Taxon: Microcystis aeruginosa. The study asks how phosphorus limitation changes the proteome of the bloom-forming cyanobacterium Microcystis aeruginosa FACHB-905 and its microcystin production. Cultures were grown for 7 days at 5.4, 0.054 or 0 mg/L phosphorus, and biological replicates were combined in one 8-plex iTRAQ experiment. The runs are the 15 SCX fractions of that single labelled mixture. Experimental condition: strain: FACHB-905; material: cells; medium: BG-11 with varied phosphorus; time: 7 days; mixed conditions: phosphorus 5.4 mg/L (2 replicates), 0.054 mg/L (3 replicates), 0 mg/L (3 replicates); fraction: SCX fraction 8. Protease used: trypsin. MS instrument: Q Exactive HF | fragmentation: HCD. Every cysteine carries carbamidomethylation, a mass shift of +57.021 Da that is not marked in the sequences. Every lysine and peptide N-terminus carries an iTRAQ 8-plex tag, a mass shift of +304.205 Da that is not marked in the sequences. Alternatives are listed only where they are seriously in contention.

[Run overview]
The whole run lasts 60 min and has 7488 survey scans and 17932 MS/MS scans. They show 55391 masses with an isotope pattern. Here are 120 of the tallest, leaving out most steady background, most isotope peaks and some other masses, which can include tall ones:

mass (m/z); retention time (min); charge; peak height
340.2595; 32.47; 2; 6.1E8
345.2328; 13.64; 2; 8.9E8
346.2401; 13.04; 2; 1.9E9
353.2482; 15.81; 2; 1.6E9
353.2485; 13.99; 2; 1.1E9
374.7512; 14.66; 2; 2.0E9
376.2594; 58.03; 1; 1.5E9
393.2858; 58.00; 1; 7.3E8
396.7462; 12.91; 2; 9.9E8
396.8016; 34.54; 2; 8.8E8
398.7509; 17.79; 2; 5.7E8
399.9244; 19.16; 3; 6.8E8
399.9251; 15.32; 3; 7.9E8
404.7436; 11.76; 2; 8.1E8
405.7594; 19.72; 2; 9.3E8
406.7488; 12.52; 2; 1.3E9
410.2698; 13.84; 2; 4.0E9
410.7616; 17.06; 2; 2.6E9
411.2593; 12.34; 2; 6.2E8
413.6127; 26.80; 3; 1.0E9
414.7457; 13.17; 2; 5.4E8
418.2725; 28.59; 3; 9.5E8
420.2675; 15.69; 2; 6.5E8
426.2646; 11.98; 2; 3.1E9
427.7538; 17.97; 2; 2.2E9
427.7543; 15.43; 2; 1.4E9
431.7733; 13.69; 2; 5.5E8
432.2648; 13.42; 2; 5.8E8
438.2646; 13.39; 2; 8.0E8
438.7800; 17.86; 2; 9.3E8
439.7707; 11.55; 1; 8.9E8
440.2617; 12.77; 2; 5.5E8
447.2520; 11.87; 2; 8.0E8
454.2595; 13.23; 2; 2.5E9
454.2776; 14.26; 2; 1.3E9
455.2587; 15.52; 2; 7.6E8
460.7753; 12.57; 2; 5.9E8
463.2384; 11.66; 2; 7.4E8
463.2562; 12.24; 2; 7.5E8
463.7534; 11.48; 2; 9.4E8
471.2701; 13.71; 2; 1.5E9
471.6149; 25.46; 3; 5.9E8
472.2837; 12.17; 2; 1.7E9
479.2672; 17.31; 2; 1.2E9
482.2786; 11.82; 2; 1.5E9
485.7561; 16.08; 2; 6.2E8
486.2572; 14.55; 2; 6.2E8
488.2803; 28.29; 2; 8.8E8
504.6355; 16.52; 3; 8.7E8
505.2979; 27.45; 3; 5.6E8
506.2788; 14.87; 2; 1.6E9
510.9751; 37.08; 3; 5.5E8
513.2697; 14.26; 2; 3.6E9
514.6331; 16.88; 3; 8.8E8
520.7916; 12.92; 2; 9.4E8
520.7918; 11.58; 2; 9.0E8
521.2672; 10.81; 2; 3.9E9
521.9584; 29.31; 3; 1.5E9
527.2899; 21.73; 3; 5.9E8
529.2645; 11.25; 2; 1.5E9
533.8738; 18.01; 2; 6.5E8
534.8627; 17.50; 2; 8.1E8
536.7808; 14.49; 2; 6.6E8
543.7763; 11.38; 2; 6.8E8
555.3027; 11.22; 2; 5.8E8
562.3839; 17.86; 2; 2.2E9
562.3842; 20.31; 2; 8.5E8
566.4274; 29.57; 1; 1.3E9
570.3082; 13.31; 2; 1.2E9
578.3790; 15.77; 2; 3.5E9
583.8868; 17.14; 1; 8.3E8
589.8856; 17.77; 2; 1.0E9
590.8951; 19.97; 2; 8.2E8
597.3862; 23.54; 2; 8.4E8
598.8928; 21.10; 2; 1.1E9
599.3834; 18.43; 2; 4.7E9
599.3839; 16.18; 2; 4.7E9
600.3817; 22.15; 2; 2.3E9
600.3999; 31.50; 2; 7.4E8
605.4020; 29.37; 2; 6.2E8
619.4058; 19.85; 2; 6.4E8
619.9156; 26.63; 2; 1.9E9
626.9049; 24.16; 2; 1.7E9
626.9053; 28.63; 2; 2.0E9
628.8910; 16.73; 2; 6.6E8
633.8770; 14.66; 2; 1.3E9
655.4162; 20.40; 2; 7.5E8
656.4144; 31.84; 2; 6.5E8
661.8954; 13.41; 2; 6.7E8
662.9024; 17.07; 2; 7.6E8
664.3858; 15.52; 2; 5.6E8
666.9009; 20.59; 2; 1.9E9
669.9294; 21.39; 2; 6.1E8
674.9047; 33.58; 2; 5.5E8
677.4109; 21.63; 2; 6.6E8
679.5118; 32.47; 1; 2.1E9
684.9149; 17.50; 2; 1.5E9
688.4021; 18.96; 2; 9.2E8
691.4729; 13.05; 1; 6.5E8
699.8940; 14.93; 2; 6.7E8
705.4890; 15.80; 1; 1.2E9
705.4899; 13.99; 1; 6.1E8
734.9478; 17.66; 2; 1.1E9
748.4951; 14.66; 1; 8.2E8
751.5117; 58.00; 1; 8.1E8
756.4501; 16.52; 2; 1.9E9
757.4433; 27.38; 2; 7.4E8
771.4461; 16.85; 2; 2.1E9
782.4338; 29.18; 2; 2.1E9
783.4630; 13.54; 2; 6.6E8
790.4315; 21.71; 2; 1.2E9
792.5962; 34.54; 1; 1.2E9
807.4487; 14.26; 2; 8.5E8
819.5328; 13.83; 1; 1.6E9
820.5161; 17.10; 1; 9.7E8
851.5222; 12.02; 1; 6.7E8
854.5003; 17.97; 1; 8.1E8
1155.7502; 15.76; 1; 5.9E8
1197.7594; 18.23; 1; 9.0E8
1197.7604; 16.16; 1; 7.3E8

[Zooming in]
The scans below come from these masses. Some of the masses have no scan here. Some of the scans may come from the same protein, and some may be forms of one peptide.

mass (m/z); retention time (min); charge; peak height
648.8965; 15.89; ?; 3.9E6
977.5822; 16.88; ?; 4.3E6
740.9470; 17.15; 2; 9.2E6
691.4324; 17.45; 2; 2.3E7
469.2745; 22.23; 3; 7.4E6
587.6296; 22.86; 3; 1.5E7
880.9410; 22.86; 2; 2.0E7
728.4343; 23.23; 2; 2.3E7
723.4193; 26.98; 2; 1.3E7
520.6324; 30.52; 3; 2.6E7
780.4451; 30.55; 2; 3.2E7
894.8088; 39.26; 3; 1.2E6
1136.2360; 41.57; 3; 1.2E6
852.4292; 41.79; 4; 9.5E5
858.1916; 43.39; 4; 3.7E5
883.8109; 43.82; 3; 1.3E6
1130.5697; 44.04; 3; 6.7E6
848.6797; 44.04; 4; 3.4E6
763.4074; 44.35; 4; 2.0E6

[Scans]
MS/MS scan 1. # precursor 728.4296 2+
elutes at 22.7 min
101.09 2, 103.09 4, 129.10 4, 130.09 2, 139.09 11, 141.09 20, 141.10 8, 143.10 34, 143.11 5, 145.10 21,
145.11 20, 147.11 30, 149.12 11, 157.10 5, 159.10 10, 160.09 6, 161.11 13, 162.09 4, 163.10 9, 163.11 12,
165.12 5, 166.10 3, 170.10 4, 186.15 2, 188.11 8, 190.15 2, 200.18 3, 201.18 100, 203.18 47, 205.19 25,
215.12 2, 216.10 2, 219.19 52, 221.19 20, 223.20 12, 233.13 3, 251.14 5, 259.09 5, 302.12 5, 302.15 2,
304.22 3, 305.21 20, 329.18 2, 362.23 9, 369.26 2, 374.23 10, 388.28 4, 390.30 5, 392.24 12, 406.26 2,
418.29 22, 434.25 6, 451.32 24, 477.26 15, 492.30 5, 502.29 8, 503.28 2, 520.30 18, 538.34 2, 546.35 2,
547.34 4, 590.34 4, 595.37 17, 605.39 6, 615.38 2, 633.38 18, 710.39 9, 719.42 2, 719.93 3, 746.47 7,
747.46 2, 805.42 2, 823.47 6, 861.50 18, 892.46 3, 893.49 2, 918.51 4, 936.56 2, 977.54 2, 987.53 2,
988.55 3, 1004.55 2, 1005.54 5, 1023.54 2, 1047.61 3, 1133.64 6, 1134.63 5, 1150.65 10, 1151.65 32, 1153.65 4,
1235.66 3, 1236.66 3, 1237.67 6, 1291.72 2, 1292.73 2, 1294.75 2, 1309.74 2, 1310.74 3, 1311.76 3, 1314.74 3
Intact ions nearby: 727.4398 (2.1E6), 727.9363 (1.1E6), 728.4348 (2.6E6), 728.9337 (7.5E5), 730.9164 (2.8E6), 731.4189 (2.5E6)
Annotation:
  451.32 y1
  538.34 y2
  595.37 y3
  710.39 y4
  823.47 y5
  936.56 y6
  392.24 b1
  520.30 b2
  633.38 b3
  746.47 b4
  861.50 b5
  918.51 b6
  1005.54 b7
  1047.61 y7-NH3
  502.29 b2-H2O
  503.28 b2-NH3
  615.38 b3-H2O
  987.53 b7-H2O
  492.30 a2
  605.39 a3
  977.54 a7
  719.42 p-H2O++
  719.93 p-NH3++
  305.21 intact tag
First choice: SQLLDGSK
Estimated confidence: confident
Not ruled out: none close
From: Phosphoribosylformylglycinamidine cyclo-ligase (purM, B0JTF5)

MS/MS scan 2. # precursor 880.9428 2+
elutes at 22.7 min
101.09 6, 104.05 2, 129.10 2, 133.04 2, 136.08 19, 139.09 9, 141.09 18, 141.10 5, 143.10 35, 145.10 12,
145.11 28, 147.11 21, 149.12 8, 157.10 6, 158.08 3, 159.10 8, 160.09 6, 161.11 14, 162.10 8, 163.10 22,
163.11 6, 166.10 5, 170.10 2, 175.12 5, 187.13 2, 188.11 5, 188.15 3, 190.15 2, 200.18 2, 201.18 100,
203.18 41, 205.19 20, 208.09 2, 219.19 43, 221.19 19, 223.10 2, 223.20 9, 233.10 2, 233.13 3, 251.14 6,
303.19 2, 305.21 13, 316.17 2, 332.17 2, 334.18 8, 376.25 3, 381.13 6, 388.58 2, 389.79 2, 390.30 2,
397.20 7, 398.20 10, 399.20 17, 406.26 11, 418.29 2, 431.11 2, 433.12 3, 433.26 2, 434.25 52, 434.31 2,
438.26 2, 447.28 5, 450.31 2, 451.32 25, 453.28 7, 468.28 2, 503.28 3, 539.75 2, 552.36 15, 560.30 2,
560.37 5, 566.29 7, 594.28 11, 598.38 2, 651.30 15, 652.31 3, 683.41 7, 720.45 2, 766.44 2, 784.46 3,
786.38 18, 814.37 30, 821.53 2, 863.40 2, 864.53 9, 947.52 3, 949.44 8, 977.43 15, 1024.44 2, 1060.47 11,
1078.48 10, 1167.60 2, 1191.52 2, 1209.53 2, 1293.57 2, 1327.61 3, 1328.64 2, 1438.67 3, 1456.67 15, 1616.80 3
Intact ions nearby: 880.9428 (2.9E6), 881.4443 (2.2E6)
Annotation:
  451.32 y1
  552.36 y2
  683.41 y3
  784.46 y4
  947.52 y5
  1167.60 y7
  1327.61 y8
  434.25 b1
  594.28 b2
  651.30 b3
  814.37 b4
  977.43 b5
  1078.48 b6
  1209.53 b7
  766.44 y4-H2O
  1060.47 b6-H2O
  1191.52 b7-H2O
  406.26 a1
  566.29 a2
  786.38 a4
  104.05 imm(M)
  133.04 imm(C(cam))
  136.08 imm(Y)
  305.21 intact tag
First choice: ECGYYTMTK
Estimated confidence: confident
Not ruled out: none close
From: Transcriptional regulator (abrB, B0JMQ0)

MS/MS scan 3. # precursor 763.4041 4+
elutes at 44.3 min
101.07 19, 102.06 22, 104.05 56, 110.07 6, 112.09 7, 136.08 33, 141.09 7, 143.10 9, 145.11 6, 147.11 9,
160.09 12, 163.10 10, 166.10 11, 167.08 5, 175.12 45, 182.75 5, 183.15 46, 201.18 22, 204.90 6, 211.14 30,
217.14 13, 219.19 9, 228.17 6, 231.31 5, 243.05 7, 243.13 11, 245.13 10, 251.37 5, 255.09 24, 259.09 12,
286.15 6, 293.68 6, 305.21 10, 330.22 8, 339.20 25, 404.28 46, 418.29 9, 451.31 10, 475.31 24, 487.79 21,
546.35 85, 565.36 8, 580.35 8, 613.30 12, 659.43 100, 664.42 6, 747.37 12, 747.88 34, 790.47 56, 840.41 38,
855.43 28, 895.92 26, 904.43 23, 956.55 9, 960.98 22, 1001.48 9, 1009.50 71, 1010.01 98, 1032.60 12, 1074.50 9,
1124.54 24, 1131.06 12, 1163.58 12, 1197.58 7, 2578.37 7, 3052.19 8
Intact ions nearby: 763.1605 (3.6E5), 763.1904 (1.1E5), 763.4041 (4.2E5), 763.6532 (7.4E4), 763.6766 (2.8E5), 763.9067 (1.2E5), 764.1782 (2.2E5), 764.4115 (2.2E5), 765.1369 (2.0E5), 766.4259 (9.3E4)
Annotation:
  175.12 y1
  613.30 y4
  855.43 y6
  1124.54 y9
  747.37 y13++
  840.41 y15++
  904.43 y16++
  960.98 y17++
  1009.50 y18++
  404.28 b1
  475.31 b2
  546.35 b3
  659.43 b4
  790.47 b5
  1032.60 b7
  286.15 y2-NH3
  895.92 y16-NH3++
  183.15 PL-CO internal
  211.14 PL internal
  217.14 IM-CO internal
  243.13 LE internal
  245.13 IM internal
  339.20 PLQ internal
  101.07 imm(Q)
  102.06 imm(E)
  104.05 imm(M)
  112.09 imm(R-NH3)
  136.08 imm(Y)
  305.21 intact tag
  747.88 y13++ M+1
  1010.01 y18++ M+1
First choice: VAAIMLEPLQGEGGVRPGDIEYFQR at M+1
Estimated confidence: confident
Not ruled out: none close
From: Acetylornithine aminotransferase (argD, B0JV60)

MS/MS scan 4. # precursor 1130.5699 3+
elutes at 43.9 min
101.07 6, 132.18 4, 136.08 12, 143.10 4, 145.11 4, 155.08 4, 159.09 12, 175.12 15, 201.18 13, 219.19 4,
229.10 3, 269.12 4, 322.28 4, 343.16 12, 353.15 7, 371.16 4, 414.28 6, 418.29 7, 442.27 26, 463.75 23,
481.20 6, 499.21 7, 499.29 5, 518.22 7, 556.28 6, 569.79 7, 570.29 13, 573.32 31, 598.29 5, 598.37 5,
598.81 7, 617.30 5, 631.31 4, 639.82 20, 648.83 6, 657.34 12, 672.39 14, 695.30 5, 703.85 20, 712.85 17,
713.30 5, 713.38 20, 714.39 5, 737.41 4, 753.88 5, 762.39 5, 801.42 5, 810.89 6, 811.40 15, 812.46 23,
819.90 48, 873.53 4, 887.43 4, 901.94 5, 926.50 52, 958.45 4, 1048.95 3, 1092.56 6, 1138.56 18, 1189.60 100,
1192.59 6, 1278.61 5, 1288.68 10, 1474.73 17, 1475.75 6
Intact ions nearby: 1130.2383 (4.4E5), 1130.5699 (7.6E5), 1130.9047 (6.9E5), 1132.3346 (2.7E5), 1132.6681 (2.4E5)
Annotation:
  175.12 y1
  573.32 y5
  672.39 y6
  801.42 y7
  1092.56 y10
  1189.60 y11
  1288.68 y12
  1474.73 y13
  442.27 b1
  499.29 b2
  598.37 b3
  713.38 b4
  812.46 b5
  926.50 b6
  463.75 b6++
  1138.56 b8
  569.79 b8++
  648.83 b10++
  712.85 b11++
  762.39 b12++
  819.90 b13++
  556.28 y5-NH3
  639.82 b10-H2O++
  703.85 b11-H2O++
  753.88 b12-NH3++
  810.89 b13-H2O++
  811.40 b13-NH3++
  414.28 a1
  155.08 PG internal
  229.10 PM internal
  343.16 QVD internal
  371.16 PDGT internal
  499.21 PDGTQ internal
  518.22 PGSFE internal
  598.29 PDGTQV internal
  101.07 imm(Q)
  136.08 imm(Y)
  159.09 imm(W)
  570.29 b8++ M+1
First choice: HGVDVNPDGTQVDYIWVPGSFEVPMVAR at M+1
Estimated confidence: confident
Not ruled out: none close
From: 6,7-dimethyl-8-ribityllumazine synthase (ribH, B0JLM0)

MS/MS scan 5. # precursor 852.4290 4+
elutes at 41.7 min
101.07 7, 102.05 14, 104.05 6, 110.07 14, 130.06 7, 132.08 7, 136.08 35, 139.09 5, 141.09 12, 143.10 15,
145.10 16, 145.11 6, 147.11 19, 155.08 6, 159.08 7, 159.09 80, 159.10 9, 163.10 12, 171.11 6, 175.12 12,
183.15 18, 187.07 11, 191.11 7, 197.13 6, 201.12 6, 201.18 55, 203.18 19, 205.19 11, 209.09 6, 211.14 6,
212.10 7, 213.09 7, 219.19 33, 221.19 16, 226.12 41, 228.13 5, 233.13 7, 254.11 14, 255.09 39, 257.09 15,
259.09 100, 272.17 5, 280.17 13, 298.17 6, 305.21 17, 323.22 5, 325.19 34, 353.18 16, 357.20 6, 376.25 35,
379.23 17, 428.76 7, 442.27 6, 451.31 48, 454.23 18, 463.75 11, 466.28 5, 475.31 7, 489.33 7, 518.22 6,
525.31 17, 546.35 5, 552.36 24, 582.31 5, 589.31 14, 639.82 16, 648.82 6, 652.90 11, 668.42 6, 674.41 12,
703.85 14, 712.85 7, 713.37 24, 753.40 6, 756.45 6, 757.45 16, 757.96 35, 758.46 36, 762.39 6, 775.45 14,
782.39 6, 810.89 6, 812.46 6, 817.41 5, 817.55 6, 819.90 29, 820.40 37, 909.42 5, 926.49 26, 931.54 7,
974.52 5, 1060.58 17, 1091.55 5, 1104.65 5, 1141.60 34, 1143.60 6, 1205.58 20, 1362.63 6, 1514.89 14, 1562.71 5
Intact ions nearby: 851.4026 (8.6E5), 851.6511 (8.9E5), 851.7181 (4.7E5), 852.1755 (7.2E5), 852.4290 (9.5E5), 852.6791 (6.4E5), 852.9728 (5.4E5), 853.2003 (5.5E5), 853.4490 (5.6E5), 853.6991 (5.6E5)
Annotation:
  175.12 y1
  589.31 y5
  1205.58 y11
  442.27 b1
  357.20 b4++
  812.46 b5
  926.49 b6
  463.75 b6++
  648.82 b10++
  712.85 b11++
  762.39 b12++
  819.90 b13++
  525.31 y5-CH4SO
  639.82 b10-H2O++
  703.85 b11-H2O++
  810.89 b13-H2O++
  1091.55 b17-H2O++
  518.22 PGSFE internal
  101.07 imm(Q)
  102.05 imm(E)
  104.05 imm(M)
  110.07 imm(H)
  136.08 imm(Y)
  159.09 imm(W)
  305.21 intact tag
  820.40 b13++ M+1
First choice: HGVDVNPDGTQVDYIWVPGSFEVPM[+15.9949]VAR at M+2
Estimated confidence: fairly confident
Not ruled out: none close
From: 6,7-dimethyl-8-ribityllumazine synthase (ribH, B0JLM0)

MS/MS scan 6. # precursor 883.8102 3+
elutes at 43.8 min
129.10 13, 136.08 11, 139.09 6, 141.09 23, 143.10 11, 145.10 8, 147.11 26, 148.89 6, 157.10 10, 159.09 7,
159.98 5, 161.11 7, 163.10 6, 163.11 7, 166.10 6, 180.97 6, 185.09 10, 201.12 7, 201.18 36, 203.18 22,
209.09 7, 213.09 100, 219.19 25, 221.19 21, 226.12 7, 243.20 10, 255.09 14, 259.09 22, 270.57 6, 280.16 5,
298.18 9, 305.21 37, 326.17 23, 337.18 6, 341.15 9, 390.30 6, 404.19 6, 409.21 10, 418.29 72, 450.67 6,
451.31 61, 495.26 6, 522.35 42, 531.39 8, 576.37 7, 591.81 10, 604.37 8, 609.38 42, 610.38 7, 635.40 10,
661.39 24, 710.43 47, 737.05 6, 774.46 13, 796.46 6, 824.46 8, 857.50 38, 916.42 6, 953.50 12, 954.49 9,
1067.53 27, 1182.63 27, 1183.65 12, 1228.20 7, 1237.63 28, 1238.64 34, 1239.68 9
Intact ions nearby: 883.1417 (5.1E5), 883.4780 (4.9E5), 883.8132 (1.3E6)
Annotation:
  451.31 y1
  522.35 y2
  609.38 y3
  710.43 y4
  857.50 y5
  418.29 b1
  604.37 b2
  661.39 b3
  824.46 b4
  953.50 b5
  1067.53 b6
  1237.63 b8
  390.30 a1
  576.37 a2
  796.46 a4
  326.17 VEP internal
  136.08 imm(Y)
  159.09 imm(W)
  1238.64 b8 M+1
First choice: LWGYENLGVEPDIFTSAK at M+2
Estimated confidence: confident
Not ruled out: none close
From: Acetylornithine aminotransferase (argD, B0JV60)

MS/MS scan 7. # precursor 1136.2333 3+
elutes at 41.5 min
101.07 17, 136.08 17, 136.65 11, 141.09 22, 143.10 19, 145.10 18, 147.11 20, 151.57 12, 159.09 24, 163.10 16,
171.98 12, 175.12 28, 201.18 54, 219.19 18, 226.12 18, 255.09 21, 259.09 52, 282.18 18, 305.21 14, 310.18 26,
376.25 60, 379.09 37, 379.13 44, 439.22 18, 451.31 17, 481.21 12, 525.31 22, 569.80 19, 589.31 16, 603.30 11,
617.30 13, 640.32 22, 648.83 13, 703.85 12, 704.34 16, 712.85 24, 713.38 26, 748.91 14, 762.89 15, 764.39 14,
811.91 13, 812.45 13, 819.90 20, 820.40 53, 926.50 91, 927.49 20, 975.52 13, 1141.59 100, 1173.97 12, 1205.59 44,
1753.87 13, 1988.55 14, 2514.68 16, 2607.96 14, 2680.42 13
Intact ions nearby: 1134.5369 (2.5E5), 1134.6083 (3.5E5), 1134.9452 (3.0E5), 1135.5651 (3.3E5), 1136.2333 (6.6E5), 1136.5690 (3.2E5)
Annotation:
  175.12 y1
  589.31 y5
  1205.59 y11
  603.30 y11++
  713.38 b4
  812.45 b5
  926.50 b6
  569.80 b8++
  648.83 b10++
  712.85 b11++
  819.90 b13++
  525.31 y5-CH4SO
  1141.59 y11-CH4SO
  640.32 b10-NH3++
  703.85 b11-H2O++
  704.34 b11-NH3++
  101.07 imm(Q)
  136.08 imm(Y)
  159.09 imm(W)
  820.40 b13++ M+1
First choice: HGVDVNPDGTQVDYIWVPGSFEVPM[+15.9949]VAR at M+2
Estimated confidence: fairly confident
Not ruled out: none close
From: 6,7-dimethyl-8-ribityllumazine synthase (ribH, B0JLM0)

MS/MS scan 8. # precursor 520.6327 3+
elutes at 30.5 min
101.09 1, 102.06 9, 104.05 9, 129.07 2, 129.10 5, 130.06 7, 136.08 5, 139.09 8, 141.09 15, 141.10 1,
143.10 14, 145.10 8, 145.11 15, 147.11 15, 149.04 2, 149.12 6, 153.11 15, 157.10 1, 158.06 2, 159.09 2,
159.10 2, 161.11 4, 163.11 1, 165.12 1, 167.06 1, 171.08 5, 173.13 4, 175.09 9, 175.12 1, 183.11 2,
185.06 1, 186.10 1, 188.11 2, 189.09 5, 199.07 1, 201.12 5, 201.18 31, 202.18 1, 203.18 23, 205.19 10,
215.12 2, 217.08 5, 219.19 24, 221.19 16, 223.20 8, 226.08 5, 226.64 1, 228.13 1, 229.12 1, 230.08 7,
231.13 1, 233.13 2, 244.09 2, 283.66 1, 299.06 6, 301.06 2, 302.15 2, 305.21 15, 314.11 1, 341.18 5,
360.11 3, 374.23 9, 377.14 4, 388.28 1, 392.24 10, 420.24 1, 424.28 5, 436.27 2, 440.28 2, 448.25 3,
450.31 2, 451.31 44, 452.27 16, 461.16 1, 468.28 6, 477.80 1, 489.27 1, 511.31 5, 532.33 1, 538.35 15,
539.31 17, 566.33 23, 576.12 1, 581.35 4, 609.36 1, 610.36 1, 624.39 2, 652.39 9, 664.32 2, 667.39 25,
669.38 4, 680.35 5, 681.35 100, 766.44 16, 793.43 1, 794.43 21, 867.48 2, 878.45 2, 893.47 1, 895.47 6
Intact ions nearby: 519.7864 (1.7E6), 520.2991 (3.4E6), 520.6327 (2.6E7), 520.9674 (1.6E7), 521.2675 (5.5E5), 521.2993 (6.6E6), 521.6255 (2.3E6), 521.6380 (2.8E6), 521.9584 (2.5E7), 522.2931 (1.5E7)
Annotation:
  451.31 y1
  667.39 y3
  440.28 y5++
  681.35 b3
  794.43 b4
  489.27 y6-NH3++
  664.32 b3-NH3
  424.28 a1
  305.21 intact tag
First choice: FNDLVTDK
Estimated confidence: fairly confident
Not ruled out: none close
From: 6,7-dimethyl-8-ribityllumazine synthase (ribH, B0JLM0)

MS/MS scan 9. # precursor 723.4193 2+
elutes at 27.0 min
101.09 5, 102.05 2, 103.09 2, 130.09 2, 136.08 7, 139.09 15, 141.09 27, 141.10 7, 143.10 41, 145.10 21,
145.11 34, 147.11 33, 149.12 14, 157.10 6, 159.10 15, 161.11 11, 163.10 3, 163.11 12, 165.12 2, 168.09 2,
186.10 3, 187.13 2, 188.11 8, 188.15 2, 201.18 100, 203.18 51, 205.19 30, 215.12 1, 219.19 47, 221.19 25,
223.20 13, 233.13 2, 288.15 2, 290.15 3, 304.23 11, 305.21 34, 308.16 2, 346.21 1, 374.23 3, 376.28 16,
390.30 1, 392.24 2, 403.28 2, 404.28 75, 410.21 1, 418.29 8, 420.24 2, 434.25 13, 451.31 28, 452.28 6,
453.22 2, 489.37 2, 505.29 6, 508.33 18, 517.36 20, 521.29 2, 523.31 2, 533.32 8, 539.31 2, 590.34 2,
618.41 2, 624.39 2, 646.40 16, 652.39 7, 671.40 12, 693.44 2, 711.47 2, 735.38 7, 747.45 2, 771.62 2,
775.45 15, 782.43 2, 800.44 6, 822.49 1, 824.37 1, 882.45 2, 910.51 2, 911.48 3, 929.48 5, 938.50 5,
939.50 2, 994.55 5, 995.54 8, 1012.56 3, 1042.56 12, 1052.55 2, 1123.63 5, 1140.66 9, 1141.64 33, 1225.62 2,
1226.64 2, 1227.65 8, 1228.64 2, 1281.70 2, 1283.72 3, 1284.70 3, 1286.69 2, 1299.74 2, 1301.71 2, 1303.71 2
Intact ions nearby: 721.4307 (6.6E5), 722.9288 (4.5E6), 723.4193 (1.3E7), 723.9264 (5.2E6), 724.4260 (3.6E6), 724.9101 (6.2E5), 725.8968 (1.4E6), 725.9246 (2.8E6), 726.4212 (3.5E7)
Annotation:
  451.31 y1
  508.33 y2
  671.40 y3
  800.44 y4
  929.48 y5
  1042.56 y6
  404.28 b1
  517.36 b2
  646.40 b3
  775.45 b4
  938.50 b5
  995.54 b6
  782.43 y4-H2O
  911.48 y5-H2O
  376.28 a1
  489.37 a2
  618.41 a3
  747.45 a4
  910.51 a5
  102.05 imm(E)
  136.08 imm(Y)
  305.21 intact tag
First choice: VLEEYGK
Estimated confidence: fairly confident
Not ruled out: none close
From: Thiamine-phosphate synthase (thiE, B0JSC4)

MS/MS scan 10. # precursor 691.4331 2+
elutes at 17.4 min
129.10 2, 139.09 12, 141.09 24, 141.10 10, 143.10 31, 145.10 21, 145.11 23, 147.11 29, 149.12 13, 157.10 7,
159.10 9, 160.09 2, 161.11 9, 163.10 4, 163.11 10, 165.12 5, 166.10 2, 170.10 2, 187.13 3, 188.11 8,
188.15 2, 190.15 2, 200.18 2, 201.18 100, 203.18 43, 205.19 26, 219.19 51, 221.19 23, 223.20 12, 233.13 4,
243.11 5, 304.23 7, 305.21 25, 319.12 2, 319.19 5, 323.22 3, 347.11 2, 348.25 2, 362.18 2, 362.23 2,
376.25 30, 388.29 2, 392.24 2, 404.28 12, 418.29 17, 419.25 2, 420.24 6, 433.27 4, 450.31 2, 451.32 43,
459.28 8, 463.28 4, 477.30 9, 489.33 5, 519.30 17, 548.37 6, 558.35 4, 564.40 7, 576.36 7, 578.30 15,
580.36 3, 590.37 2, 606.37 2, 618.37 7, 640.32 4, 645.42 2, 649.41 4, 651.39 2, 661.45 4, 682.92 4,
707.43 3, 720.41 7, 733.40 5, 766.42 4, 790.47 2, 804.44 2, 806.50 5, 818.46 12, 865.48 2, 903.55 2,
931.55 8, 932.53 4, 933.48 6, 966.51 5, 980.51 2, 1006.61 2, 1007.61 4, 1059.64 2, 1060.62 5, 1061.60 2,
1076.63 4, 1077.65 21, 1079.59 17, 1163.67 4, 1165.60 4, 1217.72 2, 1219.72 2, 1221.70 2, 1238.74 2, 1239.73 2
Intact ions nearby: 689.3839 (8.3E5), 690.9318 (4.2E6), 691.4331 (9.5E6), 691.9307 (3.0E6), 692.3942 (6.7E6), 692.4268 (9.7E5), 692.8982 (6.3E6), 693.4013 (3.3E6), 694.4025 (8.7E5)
Annotation: no assignments
First choice: unknown

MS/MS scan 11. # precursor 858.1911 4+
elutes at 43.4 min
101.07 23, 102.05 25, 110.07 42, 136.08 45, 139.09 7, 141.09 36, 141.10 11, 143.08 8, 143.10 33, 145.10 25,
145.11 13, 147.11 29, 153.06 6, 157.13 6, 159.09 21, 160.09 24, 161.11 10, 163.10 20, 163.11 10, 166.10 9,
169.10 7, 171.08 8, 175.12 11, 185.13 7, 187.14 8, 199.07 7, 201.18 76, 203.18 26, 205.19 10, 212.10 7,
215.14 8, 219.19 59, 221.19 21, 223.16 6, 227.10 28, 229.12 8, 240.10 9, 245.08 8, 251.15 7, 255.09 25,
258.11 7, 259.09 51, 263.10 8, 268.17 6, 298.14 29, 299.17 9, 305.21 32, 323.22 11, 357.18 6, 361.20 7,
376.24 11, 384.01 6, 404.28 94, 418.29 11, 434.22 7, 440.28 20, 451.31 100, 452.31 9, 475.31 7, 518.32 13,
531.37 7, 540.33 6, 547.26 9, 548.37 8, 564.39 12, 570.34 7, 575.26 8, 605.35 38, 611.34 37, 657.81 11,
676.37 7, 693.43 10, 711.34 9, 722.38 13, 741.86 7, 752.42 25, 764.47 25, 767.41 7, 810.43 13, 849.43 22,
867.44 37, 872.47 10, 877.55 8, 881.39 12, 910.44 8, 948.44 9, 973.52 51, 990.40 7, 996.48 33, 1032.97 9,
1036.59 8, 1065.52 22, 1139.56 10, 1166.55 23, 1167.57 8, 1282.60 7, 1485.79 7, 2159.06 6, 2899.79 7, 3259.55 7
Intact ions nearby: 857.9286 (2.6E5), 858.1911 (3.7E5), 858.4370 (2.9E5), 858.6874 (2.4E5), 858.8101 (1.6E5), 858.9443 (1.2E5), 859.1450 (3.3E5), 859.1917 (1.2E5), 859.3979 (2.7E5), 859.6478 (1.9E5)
Annotation:
  451.31 y1
  611.34 y2
  810.43 y4
  973.52 y14++
  404.28 b1
  605.35 b3
  752.42 b4
  867.44 b5
  996.48 b6
  722.38 y3-NH3
  849.43 b5-H2O
  1166.55 b8-H2O
  299.17 INA internal
  101.07 imm(Q)
  102.05 imm(E)
  110.07 imm(H)
  305.21 intact tag
First choice: VSNFDESTINADDTLHLVQTLAQCK at M+2
Estimated confidence: tentative
Not ruled out: VSNFDESTIN[+0.9840]ADDTLHLVQTLAQCK at M+1 (doubtful); VSNFDESTINADDTLHLVQ[+0.9840]TLAQCK at M+1 (doubtful)
The extra dalton could be deamidation or an isotope peak.
From: Nucleoside triphosphate pyrophosphatase (MAE_24240, B0JH94)

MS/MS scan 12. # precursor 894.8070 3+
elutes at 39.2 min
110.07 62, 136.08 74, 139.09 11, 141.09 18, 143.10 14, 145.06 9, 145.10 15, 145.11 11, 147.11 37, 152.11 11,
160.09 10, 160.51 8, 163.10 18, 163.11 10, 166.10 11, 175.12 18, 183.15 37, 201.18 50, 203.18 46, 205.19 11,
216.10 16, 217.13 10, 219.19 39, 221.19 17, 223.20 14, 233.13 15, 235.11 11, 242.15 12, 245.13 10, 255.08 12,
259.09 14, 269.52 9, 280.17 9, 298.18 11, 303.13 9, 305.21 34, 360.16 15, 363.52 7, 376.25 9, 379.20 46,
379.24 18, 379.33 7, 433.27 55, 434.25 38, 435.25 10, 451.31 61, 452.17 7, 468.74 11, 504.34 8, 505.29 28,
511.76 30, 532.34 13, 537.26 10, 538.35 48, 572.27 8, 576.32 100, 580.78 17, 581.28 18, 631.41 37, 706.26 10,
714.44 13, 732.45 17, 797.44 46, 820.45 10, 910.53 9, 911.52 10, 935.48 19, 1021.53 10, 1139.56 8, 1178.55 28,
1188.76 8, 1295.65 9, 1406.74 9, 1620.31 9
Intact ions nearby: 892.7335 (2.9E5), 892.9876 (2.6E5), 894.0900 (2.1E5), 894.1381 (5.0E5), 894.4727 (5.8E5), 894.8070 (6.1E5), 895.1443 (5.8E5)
Annotation:
  451.31 y1
  538.35 y2
  797.44 y4
  910.53 y5
  434.25 b1
  505.29 b2
  576.32 b3
  820.45 b5
  935.48 b6
  1295.65 b10
  1178.55 b9-H2O
  136.08 imm(Y)
First choice: EAAPFDSSSVYALQLMQSK at M+2
Estimated confidence: confident
Not ruled out: none close
From: NADH:ubiquinone oxidoreductase intermediate-associated protein 30 domain-containing protein (MAE_63100, B0JLD3)

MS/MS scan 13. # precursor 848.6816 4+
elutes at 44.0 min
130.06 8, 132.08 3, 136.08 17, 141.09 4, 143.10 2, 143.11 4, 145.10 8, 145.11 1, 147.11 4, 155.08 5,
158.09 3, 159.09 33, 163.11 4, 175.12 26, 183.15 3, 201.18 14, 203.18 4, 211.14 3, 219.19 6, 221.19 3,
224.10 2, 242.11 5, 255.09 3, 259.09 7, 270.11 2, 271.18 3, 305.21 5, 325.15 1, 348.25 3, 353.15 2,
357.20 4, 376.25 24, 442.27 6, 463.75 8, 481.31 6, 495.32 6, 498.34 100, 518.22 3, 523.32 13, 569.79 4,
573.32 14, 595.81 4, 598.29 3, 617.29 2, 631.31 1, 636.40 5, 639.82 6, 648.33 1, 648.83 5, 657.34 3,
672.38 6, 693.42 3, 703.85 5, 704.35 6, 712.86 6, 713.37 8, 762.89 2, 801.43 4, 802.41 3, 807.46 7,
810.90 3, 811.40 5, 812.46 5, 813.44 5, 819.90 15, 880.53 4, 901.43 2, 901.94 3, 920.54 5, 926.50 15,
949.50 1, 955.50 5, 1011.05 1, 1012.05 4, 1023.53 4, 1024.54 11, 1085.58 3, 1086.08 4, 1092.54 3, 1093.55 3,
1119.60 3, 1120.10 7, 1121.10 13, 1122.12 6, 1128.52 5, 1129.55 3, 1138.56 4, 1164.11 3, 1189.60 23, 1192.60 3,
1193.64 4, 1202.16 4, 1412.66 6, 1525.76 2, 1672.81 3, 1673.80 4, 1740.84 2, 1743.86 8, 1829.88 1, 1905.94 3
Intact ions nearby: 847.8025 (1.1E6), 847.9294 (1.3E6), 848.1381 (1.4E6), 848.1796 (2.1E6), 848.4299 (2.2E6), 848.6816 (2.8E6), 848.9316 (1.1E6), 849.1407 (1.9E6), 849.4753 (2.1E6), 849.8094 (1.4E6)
Annotation:
  175.12 y1
  573.32 y5
  672.38 y6
  801.43 y7
  1092.54 y10
  1189.60 y11
  442.27 b1
  357.20 b4++
  812.46 b5
  926.50 b6
  463.75 b6++
  1023.53 b7
  1138.56 b8
  569.79 b8++
  648.83 b10++
  712.86 b11++
  819.90 b13++
  901.43 b14++
  158.09 y1-NH3
  639.82 b10-H2O++
  703.85 b11-H2O++
  704.35 b11-NH3++
  810.90 b13-H2O++
  811.40 b13-NH3++
  224.10 PGS-H2O internal
  242.11 PGS internal
  270.11 PDG internal
  518.22 PGSFE internal
  617.29 PGSFEV internal
  136.08 imm(Y)
  159.09 imm(W)
  901.94 b14++ M+1
  1024.54 b7 M+1
First choice: HGVDVNPDGTQVDYIWVPGSFEVPMVAR at M+3
Estimated confidence: confident
Not ruled out: none close
From: 6,7-dimethyl-8-ribityllumazine synthase (ribH, B0JLM0)

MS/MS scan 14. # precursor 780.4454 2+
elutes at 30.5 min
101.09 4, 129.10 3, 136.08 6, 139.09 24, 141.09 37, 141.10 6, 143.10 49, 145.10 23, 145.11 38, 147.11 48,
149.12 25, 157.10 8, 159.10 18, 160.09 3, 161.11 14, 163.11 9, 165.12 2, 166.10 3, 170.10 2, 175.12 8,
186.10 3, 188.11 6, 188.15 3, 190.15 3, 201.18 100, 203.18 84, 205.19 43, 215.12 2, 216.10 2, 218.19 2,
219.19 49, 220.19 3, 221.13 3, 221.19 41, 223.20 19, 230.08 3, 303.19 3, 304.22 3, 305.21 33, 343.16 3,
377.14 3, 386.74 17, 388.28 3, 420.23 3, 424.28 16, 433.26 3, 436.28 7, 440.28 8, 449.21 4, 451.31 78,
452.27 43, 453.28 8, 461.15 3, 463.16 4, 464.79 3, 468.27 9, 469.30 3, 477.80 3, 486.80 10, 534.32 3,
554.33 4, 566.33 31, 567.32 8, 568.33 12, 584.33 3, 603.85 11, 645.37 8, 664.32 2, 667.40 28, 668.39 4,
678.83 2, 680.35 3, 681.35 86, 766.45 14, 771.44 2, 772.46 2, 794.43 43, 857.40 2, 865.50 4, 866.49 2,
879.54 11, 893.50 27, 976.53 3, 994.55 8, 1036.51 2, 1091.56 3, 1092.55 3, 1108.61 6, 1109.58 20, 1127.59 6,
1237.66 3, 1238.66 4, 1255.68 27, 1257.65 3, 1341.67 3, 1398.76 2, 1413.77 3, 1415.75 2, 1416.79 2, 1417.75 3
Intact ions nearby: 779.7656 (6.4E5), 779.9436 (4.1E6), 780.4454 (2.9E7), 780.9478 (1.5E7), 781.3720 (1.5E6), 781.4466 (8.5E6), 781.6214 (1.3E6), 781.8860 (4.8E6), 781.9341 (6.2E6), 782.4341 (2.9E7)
The same neutral mass as scan 8, in a different charge state and at about the same time. The peaks in common include that scan's b3, b4, y1, y3 and y5++.
Annotation:
  451.31 y1
  667.40 y3
  766.45 y4
  879.54 y5
  440.28 y5++
  1108.61 y7
  566.33 b2
  681.35 b3
  794.43 b4
  893.50 b5
  994.55 b6
  1109.58 b7
  664.32 b3-NH3
  976.53 b6-H2O
  1091.56 b7-H2O
  1092.55 b7-NH3
  424.28 a1
  865.50 a5
  771.44 p-H2O++
  343.16 NDL internal
  305.21 intact tag
First choice: FNDLVTDK
Estimated confidence: confident
Not ruled out: none close
From: 6,7-dimethyl-8-ribityllumazine synthase (ribH, B0JLM0)

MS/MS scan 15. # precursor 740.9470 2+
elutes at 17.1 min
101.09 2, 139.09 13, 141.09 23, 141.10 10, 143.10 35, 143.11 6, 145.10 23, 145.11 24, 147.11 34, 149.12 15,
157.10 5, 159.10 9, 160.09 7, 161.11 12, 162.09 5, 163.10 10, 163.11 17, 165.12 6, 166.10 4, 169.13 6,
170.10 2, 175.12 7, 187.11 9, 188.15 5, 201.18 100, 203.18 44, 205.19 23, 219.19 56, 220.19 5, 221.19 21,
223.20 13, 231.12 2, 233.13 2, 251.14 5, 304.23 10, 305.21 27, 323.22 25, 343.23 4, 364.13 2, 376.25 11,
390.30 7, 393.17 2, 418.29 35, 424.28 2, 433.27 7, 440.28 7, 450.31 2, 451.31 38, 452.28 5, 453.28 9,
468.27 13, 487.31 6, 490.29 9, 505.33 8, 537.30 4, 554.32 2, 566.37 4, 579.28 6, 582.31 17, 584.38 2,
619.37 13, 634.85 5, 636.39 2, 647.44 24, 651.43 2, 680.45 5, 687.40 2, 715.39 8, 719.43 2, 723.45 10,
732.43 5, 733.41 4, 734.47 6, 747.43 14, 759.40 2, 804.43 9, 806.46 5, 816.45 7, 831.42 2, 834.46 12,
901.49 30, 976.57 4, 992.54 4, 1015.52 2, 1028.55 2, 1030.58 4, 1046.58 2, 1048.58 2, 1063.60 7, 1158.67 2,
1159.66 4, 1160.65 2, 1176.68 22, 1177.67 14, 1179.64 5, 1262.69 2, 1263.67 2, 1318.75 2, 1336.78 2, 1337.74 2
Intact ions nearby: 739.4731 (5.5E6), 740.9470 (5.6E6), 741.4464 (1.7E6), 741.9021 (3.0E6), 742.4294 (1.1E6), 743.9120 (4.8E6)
Annotation:
  451.31 y1
  647.44 y3
  734.47 y4
  976.57 y6
  1063.60 y7
  418.29 b1
  505.33 b2
  619.37 b3
  747.43 b4
  834.46 b5
  1030.58 b7
  1046.58 y7-NH3
  487.31 b2-H2O
  816.45 b5-H2O
  390.30 a1
  719.43 a4
  806.46 a5
  732.43 p-NH3++
  305.21 intact tag
First choice: LSNQSPVK
Estimated confidence: leaning
Not ruled out: none close
From: HEAT domain protein repeat-containing protein (MAE_07920, B0JQF5), if the peptide is right

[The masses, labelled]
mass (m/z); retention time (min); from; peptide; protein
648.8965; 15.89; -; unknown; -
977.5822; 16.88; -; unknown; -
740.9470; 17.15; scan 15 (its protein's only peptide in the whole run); LSNQSPVK (uncertain); HEAT domain protein repeat-containing protein (B0JQF5), if the peptide is right (rests on one peptide)
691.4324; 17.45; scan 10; unknown; -
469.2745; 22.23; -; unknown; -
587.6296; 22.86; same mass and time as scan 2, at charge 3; ECGYYTMTK; abrB
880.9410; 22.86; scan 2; ECGYYTMTK; abrB
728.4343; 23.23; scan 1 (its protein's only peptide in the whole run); SQLLDGSK; purM (rests on one peptide)
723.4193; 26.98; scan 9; VLEEYGK; thiE
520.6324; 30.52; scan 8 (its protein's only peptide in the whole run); FNDLVTDK; ribH (rests on one peptide)
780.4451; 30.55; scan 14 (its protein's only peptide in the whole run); FNDLVTDK; ribH (rests on one peptide)
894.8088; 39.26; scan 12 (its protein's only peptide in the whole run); EAAPFDSSSVYALQLMQSK at M+2; NADH:ubiquinone oxidoreductase intermediate-associated protein 30 domain-containing protein (B0JLD3) (rests on one peptide)
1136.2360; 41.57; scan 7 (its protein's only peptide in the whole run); HGVDVNPDGTQVDYIWVPGSFEVPM[+15.9949]VAR at M+2; ribH (rests on one peptide)
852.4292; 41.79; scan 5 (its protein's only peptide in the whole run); HGVDVNPDGTQVDYIWVPGSFEVPM[+15.9949]VAR at M+2; ribH (rests on one peptide)
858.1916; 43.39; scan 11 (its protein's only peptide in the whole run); VSNFDESTINADDTLHLVQTLAQCK at M+2 (uncertain); MAE_24240 (rests on one peptide)
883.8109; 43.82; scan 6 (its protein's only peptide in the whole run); LWGYENLGVEPDIFTSAK at M+2; argD (rests on one peptide)
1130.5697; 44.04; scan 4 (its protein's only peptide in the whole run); HGVDVNPDGTQVDYIWVPGSFEVPMVAR at M+1; ribH (rests on one peptide)
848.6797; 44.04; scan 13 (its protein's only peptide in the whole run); HGVDVNPDGTQVDYIWVPGSFEVPMVAR at M+3; ribH (rests on one peptide)
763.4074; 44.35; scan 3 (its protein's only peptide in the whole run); VAAIMLEPLQGEGGVRPGDIEYFQR at M+1; argD (rests on one peptide)

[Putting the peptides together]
- Scans 3 and 6: 2 peptides of Acetylornithine aminotransferase (argD, B0JV60). These scans cover residues 210-234 and 261-278 of its 427 residues.
- Scans 4, 5, 7, 8, 13 and 14: 2 peptides of 6,7-dimethyl-8-ribityllumazine synthase (ribH, B0JLM0). These scans cover residues 24-31 and 43-70 of its 181 residues.